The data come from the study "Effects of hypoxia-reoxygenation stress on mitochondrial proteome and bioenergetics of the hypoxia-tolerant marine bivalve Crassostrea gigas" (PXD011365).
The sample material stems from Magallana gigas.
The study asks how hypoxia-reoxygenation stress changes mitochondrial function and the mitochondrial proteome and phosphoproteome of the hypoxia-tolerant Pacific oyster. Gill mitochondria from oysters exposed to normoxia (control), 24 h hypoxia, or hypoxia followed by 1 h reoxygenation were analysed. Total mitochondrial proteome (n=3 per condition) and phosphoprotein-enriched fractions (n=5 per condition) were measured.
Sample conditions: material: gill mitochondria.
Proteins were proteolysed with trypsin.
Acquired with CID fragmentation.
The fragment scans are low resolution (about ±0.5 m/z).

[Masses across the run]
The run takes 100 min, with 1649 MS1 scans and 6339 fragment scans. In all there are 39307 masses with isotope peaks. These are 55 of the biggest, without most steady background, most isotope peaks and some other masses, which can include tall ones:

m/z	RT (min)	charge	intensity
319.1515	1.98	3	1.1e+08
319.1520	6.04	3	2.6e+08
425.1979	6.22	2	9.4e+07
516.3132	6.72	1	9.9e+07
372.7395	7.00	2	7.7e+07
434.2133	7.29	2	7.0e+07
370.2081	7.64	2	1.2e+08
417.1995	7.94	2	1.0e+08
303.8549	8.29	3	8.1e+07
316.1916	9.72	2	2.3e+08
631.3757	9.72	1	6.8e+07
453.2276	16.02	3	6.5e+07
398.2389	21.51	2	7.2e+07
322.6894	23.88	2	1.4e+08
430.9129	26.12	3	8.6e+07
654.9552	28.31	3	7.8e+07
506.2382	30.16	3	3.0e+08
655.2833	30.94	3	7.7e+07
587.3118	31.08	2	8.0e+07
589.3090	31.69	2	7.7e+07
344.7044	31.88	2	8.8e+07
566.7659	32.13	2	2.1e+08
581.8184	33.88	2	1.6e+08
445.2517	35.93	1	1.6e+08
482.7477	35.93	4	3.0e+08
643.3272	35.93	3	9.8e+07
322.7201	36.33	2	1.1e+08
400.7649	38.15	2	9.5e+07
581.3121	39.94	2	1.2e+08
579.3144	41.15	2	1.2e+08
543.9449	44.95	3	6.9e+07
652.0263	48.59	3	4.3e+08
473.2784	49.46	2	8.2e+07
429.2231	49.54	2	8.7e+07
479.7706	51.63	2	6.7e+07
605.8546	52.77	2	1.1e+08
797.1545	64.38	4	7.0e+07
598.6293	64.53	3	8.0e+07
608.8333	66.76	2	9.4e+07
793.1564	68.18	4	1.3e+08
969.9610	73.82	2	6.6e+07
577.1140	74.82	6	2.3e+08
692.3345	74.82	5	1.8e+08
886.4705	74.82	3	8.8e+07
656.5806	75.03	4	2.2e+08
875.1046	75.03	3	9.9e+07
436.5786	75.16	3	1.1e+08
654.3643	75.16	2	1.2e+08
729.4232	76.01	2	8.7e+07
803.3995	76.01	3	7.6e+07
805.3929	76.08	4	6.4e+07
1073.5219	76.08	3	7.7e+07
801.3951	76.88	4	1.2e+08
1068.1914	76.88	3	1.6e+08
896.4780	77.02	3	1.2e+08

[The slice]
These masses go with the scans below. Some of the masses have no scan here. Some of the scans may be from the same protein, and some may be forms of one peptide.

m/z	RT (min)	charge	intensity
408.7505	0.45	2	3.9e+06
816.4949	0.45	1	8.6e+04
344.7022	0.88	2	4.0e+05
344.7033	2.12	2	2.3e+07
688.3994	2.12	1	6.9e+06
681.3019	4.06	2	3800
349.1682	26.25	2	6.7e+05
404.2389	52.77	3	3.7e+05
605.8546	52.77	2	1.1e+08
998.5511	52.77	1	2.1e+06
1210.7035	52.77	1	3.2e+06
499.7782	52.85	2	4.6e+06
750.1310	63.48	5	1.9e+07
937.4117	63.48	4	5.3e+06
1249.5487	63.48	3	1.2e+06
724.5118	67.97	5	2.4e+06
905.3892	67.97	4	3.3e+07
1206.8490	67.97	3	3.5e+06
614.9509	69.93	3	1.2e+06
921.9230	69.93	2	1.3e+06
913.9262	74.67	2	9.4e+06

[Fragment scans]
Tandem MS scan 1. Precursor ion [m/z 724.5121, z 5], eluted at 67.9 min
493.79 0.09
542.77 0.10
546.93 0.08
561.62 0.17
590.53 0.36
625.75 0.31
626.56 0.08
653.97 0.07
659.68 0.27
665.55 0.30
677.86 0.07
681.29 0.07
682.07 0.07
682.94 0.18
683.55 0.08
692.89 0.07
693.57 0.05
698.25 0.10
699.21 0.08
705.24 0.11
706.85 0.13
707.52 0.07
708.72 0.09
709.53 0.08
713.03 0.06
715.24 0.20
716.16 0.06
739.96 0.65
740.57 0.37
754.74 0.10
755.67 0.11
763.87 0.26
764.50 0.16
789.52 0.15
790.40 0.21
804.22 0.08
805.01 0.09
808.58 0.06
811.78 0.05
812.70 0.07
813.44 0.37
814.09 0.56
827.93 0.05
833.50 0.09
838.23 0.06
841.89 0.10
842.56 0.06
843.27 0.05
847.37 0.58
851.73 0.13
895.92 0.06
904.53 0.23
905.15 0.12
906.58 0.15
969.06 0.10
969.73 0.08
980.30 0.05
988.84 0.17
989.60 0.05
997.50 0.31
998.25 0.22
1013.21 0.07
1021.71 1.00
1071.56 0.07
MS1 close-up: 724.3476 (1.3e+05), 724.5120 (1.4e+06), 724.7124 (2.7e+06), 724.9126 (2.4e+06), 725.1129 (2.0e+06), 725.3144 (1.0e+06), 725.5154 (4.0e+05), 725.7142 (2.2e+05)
Peak identities: y10++ = 590.53, y18+++ = 665.55, y12++ = 682.94, b12++ = 706.85, y13++ = 739.96, b13++ = 763.87, y14++ = 789.52, b14++ = 813.44, b15++ = 841.89, y16++ = 904.53, b16++ = 906.58, y17++ = 969.06, y18++ = 997.50, b18++ = 1021.71
ID: SEGDFDHWFGAYNVGEDDVNNASPEEAEAYRK (90%)
From: Uncharacterized protein (A0A8W8M9W7, Magallana gigas)

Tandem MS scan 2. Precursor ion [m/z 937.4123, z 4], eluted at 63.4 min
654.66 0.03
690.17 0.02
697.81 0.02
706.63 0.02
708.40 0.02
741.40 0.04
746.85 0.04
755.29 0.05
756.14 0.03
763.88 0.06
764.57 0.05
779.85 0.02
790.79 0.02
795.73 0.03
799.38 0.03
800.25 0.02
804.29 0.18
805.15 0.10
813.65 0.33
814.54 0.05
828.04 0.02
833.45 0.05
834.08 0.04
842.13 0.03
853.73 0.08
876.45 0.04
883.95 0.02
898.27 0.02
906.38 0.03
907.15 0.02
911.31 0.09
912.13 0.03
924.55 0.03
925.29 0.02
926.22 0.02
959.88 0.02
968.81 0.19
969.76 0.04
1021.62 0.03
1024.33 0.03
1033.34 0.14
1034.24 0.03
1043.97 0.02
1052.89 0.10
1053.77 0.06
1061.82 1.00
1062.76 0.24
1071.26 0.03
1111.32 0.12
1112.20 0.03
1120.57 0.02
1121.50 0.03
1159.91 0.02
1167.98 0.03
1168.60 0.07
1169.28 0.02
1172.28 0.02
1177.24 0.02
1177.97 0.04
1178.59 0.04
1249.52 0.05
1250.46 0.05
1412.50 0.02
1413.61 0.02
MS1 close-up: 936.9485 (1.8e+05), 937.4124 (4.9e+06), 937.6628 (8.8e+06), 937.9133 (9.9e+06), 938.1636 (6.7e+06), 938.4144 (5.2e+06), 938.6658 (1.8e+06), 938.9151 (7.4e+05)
Compared with scan 1, the neutral mass is about 128.10 Da heavier. The peaks in common include scan 1's b14++, b16++ and b18++. Shifted by that mass, divided by the ion's charge: that scan's y16++ to 968.81 (y17++ here), y17++ to 1033.34 (y18++ here), y18++ to 1061.82 (y19++ here).
Peak identities: y14++ or b14-H2O++ = 804.29, b14++ = 813.65, b16++ = 906.38, y16++ = 911.31, y17++ = 968.81, b18++ = 1021.62, y18++ = 1033.34, y19-H2O++ or y19-NH3++ = 1052.89, y19++ = 1061.82, y20++ = 1111.32, b9 = 1121.50, b10 = 1178.59, b12 = 1412.50, b12 M+1 = 1413.61
ID: SEGDFDHWFGAYNVGEDDVNNASPEEAEAYRKK (99%)
From: Uncharacterized protein (A0A8W8M9W7, Magallana gigas)

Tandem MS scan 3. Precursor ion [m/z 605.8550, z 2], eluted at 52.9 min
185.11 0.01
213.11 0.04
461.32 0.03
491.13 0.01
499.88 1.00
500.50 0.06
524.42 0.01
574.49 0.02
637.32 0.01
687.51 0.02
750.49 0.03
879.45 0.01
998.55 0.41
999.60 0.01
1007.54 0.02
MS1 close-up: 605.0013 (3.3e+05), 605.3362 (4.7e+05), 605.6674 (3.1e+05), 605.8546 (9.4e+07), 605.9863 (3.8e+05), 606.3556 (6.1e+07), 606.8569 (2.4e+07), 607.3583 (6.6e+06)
Peak identities: b2 = 213.11, y4 = 461.32, y9++ = 499.88, b5 = 524.42, b6 = 637.32, y6 = 687.51, b7 = 750.49, b8 = 879.45, y9 = 998.55, y9 M+1 = 999.60, b9 = 1007.54
ID: IVPDVLLEQGK (99%)
From: Citrate synthase (A0A8W8MUL8, Magallana gigas)

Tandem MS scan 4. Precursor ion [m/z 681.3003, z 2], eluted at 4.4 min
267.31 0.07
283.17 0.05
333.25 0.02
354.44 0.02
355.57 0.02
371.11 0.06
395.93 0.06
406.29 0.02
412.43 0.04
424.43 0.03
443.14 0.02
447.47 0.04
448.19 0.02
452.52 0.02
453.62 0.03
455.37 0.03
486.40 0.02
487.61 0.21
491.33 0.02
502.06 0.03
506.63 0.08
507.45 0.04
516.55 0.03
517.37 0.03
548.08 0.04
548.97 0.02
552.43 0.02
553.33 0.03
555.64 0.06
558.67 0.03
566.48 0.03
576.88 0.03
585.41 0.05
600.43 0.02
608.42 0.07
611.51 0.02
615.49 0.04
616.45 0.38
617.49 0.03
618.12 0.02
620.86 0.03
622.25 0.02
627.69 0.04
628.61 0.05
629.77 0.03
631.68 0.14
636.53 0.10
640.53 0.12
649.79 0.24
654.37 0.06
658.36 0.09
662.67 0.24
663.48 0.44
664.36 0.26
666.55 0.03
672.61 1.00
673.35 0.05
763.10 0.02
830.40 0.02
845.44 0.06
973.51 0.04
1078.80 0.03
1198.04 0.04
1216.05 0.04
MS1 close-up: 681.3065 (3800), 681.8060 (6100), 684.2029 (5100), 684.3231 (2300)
Peak identities: no assignments
ID: none found

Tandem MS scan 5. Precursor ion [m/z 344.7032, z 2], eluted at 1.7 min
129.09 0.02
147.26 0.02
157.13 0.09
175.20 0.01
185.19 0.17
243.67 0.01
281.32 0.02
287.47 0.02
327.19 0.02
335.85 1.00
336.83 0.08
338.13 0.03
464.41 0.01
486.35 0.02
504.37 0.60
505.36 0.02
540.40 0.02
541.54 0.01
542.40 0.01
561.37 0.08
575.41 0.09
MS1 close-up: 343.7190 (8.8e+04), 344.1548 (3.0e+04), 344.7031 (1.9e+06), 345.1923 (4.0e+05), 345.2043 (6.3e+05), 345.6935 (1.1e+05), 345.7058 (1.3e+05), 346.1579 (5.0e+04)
Peak identities: y1-H2O = 129.09, a2 = 157.13, b2 = 185.19, prec-H2O++ = 335.85, y5-H2O = 486.35, y5 = 504.37, y5 M+1 = 505.36, y6 = 575.41
ID: LASQAAK (95%)
From: Citrate synthase (A0A8W8MUL8, Magallana gigas)

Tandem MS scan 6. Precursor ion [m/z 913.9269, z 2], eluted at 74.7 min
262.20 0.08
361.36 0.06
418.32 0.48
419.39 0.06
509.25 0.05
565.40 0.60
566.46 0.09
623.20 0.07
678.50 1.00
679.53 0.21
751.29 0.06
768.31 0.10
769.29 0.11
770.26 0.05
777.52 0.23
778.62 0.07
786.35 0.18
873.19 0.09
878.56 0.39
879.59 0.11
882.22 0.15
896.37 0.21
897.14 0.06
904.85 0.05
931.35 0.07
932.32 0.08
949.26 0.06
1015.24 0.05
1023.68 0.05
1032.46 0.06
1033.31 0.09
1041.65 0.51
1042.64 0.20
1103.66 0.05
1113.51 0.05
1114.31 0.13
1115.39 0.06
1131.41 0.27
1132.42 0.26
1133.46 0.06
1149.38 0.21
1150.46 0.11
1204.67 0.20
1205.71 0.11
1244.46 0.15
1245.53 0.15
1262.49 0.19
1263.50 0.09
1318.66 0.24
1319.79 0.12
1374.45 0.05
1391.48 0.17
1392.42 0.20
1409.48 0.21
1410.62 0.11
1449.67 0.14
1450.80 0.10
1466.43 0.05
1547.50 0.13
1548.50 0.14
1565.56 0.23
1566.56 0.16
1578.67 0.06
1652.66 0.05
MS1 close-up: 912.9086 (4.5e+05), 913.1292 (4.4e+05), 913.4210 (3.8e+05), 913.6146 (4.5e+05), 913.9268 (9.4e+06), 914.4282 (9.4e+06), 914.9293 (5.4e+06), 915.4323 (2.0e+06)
Peak identities: y2 = 262.20, y3 = 361.36, y4 = 418.32, y4 M+1 = 419.39, b4 = 509.25, y5 = 565.40, y5 M+1 = 566.46, b5 = 623.20, y6 = 678.50, y6 M+1 = 679.53, b6-H2O = 768.31, b6-NH3 = 769.29, b6-NH3 M+1 = 770.26, y7 = 777.52, y7 M+1 = 778.62, b6 = 786.35, y8 = 878.56, y8 M+1 = 879.59, prec-H2O++ = 904.85, b7-H2O = 931.35, b7-NH3 = 932.32, b7 = 949.26, y9-H2O = 1023.68, b8-H2O = 1032.46, b8-NH3 = 1033.31, y9 = 1041.65, y9 M+1 = 1042.64, b9-H2O = 1131.41, b9 = 1149.38, b9 M+1 = 1150.46, y10 = 1204.67, y10 M+1 = 1205.71, b10-H2O = 1244.46, b10-NH3 = 1245.53, b10 = 1262.49, b10 M+1 = 1263.50, y11 = 1318.66, y11 M+1 = 1319.79, b11 = 1409.48, b11 M+1 = 1410.62, y12 or b12-NH3 = 1449.67, b12 = 1466.43, b13 = 1565.56, b13 M+1 = 1566.56, y13 = 1578.67, b14 = 1652.66
ID: M(ox)TEMNYYTVLFGVSR (80%); else MTEM(ox)NYYTVLFGVSR (15%)
Positional isomers that this scan does not fully resolve.
From: Citrate synthase (A0A8W8MUL8, Magallana gigas)

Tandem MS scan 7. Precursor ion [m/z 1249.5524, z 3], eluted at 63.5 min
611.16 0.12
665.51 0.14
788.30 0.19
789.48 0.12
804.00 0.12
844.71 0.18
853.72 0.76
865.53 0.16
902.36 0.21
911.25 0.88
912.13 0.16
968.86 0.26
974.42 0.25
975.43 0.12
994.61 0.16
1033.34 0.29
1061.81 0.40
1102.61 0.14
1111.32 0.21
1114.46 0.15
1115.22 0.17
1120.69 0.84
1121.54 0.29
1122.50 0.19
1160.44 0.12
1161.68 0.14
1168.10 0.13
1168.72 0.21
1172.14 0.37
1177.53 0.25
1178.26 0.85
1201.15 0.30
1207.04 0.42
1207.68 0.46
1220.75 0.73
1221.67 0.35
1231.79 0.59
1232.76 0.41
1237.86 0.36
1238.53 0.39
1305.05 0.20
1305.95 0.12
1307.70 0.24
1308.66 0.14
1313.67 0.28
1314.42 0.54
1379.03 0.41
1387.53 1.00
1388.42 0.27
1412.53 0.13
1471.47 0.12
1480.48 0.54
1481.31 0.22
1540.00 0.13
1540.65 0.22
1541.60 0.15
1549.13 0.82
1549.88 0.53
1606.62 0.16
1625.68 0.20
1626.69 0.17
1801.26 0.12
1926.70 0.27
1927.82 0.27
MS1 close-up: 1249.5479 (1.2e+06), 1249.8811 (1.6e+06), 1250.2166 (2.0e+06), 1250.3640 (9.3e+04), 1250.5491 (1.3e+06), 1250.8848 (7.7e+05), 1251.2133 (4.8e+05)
The same neutral mass as scan 2, in a different charge state and at about the same time. Shared peaks include that scan's b12, y16++, y17++, y18++, y19++ and y20++.
Peak identities: y10++ = 611.16, y5 = 665.51, b7 = 788.30, b7 M+1 = 789.48, y14++ = 804.00, y15++ = 853.72, y7 = 865.53, y16++ = 911.25, y17++ = 968.86, b8 = 974.42, b8 M+1 = 975.43, y8 = 994.61, y18++ = 1033.34, y19++ = 1061.81, y20++ = 1111.32, b10-H2O = 1160.44, y21++ = 1168.10, b32+++ = 1201.15, y10 or b22++ = 1220.75, y11 = 1307.70, y11 M+1 = 1308.66, y24++ = 1313.67, y12 = 1379.03, y25++ = 1387.53, b12 = 1412.53, y26-H2O++ = 1471.47, y26++ = 1480.48, y27-H2O++ = 1540.00, y27++ = 1549.13, y28++ or y14 = 1606.62, b14 = 1625.68, b14 M+1 = 1626.69, b32++ = 1801.26, b17 = 1926.70, b17 M+1 = 1927.82
ID: SEGDFDHWFGAYNVGEDDVNNASPEEAEAYRKK (90%)
From: Uncharacterized protein (A0A8W8M9W7, Magallana gigas)

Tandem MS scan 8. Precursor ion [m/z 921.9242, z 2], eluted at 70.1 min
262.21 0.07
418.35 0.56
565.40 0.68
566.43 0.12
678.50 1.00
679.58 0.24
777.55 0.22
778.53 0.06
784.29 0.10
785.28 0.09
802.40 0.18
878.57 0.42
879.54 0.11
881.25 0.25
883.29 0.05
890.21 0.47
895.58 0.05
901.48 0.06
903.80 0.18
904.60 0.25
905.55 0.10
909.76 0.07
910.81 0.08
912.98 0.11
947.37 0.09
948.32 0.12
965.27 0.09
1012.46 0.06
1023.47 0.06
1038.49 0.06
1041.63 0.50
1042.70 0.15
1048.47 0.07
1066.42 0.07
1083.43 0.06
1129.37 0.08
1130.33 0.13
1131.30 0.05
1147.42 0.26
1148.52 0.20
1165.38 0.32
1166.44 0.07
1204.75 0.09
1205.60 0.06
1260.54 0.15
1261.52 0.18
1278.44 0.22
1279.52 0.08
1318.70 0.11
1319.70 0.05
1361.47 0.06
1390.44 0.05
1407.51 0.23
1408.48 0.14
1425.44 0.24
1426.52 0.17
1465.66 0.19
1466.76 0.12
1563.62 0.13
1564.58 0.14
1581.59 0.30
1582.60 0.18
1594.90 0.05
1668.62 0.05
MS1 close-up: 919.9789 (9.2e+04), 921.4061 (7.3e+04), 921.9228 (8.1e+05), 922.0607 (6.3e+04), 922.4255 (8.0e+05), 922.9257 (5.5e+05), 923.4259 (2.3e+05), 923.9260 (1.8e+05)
Peak identities: y2 = 262.21, y4 = 418.35, y5 = 565.40, y5 M+1 = 566.43, y6 = 678.50, y6 M+1 = 679.58, y7 = 777.55, y7 M+1 = 778.53, b6-H2O = 784.29, b6 = 802.40, y8 = 878.57, y8 M+1 = 879.54, prec-H2O++ = 912.98, b7-H2O = 947.37, b7-NH3 = 948.32, b7 = 965.27, y9-H2O = 1023.47, a8 = 1038.49, y9 = 1041.63, y9 M+1 = 1042.70, b8-H2O = 1048.47, b8 = 1066.42, b9-H2O = 1147.42, b9 = 1165.38, b9 M+1 = 1166.44, y10 = 1204.75, y10 M+1 = 1205.60, b10-H2O = 1260.54, b10-NH3 = 1261.52, b10 = 1278.44, b10 M+1 = 1279.52, y11 = 1318.70, y11 M+1 = 1319.70, b11-H2O = 1407.51, b11-H2O M+1 = 1408.48, b11 = 1425.44, b11 M+1 = 1426.52, y12 or b12-NH3 = 1465.66, b13-H2O = 1563.62, b13-NH3 = 1564.58, b13 = 1581.59, b13 M+1 = 1582.60, y13 = 1594.90, b14 = 1668.62
ID: M(ox)TEM(ox)NYYTVLFGVSR (99%)
From: Citrate synthase (A0A8W8MUL8, Magallana gigas)

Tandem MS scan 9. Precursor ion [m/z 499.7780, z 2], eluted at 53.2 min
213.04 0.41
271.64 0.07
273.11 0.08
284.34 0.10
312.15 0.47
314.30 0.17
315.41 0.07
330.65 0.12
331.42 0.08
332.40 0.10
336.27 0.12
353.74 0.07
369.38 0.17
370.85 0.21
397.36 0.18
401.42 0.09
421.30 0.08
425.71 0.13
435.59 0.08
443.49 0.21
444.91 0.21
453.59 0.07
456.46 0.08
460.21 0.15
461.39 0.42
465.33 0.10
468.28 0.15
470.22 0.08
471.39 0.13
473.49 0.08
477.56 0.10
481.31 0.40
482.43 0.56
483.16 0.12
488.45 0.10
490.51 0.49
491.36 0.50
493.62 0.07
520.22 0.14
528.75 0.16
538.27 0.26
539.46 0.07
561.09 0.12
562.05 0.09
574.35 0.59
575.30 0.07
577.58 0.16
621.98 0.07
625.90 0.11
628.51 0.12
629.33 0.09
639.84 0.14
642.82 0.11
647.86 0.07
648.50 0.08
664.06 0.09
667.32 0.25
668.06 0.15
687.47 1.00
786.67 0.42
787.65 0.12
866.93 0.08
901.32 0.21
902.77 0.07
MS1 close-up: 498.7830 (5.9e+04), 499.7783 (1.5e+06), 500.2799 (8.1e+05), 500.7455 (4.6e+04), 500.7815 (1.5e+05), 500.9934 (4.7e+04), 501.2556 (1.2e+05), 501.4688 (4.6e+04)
Against scan 3, this peptide measures about 212.15 Da lighter. The peaks in common include scan 3's y4 and y6. Shifted by that mass: that scan's b5 to 312.15 (b3 here), b7 to 538.27 (b5 here), b8 to 667.32 (b6 here).
Peak identities: b2 = 213.04, b3 = 312.15, y4 = 461.39, prec-H2O++ = 490.51, b5-H2O = 520.22, b5 = 538.27, b5 M+1 = 539.46, y5 = 574.35, y5 M+1 = 575.30, b6 = 667.32, y6 = 687.47
ID: PDVLLEQGK (99%)
From: Citrate synthase (A0A8W8MUL8, Magallana gigas)

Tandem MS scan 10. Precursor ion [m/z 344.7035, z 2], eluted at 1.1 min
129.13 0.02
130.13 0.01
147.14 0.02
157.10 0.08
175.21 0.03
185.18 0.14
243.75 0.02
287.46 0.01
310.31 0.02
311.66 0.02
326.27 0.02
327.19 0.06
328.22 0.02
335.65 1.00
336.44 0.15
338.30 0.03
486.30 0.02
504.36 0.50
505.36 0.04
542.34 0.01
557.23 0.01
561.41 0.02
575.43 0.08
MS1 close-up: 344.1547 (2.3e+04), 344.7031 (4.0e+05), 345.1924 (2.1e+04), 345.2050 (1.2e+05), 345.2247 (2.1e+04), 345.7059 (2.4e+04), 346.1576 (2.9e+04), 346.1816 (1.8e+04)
The same precursor as scan 5. Shared peaks include that scan's b2, y5 and y6.
Peak identities: y1 = 147.14, a2 = 157.10, b2 = 185.18, prec-H2O++ = 335.65, y5-H2O = 486.30, y5 = 504.36, y5 M+1 = 505.36, b6 = 542.34, y6 = 575.43
ID: LASQAAK (95%)
From: Citrate synthase (A0A8W8MUL8, Magallana gigas)

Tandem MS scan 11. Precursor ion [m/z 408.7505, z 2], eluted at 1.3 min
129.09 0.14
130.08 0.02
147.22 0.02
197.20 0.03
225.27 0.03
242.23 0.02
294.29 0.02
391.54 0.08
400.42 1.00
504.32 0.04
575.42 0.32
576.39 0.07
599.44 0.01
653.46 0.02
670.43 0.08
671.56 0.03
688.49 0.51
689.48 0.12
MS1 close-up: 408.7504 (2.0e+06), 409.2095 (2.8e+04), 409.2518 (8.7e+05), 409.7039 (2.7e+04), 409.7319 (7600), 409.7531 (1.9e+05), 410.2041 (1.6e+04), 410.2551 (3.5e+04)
Relative to scan 10, the neutral mass is about 128.09 Da heavier. Shared peaks include scan 10's y1, y5 and y6.
Peak identities: y1-H2O = 129.09, y1 = 147.22, b2-NH3 = 225.27, b2 = 242.23, y5 = 504.32, y6 = 575.42, y6 M+1 = 576.39, b6 = 599.44, b7-NH3 = 653.46, y7 = 688.49, y7 M+1 = 689.48
ID: KLASQAAK (99%)
From: Citrate synthase (A0A8W8MUL8, Magallana gigas)

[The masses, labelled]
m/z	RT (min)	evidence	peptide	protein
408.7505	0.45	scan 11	KLASQAAK	Citrate synthase (A0A8W8MUL8)
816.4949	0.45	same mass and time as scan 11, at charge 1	KLASQAAK	Citrate synthase (A0A8W8MUL8)
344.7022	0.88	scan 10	LASQAAK	Citrate synthase (A0A8W8MUL8)
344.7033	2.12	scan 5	LASQAAK	Citrate synthase (A0A8W8MUL8)
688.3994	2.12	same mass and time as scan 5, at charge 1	LASQAAK	Citrate synthase (A0A8W8MUL8)
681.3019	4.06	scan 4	no label	-
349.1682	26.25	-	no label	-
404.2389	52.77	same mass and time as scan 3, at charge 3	IVPDVLLEQGK	Citrate synthase (A0A8W8MUL8)
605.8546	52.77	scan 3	IVPDVLLEQGK	Citrate synthase (A0A8W8MUL8)
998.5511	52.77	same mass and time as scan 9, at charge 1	PDVLLEQGK	Citrate synthase (A0A8W8MUL8)
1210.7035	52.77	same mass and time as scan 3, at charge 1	IVPDVLLEQGK	Citrate synthase (A0A8W8MUL8)
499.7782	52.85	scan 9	PDVLLEQGK	Citrate synthase (A0A8W8MUL8)
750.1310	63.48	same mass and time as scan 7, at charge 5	SEGDFDHWFGAYNVGEDDVNNASPEEAEAYRKK	Uncharacterized protein (A0A8W8M9W7)
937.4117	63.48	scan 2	SEGDFDHWFGAYNVGEDDVNNASPEEAEAYRKK	Uncharacterized protein (A0A8W8M9W7)
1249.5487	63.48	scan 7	SEGDFDHWFGAYNVGEDDVNNASPEEAEAYRKK	Uncharacterized protein (A0A8W8M9W7)
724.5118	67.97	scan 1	SEGDFDHWFGAYNVGEDDVNNASPEEAEAYRK	Uncharacterized protein (A0A8W8M9W7)
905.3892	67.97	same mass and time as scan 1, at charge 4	SEGDFDHWFGAYNVGEDDVNNASPEEAEAYRK	Uncharacterized protein (A0A8W8M9W7)
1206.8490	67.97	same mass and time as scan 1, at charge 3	SEGDFDHWFGAYNVGEDDVNNASPEEAEAYRK	Uncharacterized protein (A0A8W8M9W7)
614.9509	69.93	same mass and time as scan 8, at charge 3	M(ox)TEM(ox)NYYTVLFGVSR	Citrate synthase (A0A8W8MUL8)
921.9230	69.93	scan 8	M(ox)TEM(ox)NYYTVLFGVSR	Citrate synthase (A0A8W8MUL8)
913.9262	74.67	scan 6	M(ox)TEMNYYTVLFGVSR (site uncertain)	Citrate synthase (A0A8W8MUL8)

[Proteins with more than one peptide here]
- Scans 1, 2 and 7: 2 peptides of Uncharacterized protein (A0A8W8M9W7, Magallana gigas). These scans cover residues 22-54 of its 388 residues.
- Scans 3, 5, 6, 8, 9, 10 and 11: 5 peptides of Citrate synthase (A0A8W8MUL8, Magallana gigas). These scans cover residues 383-393, 414-428 and 459-466 of its 466 residues.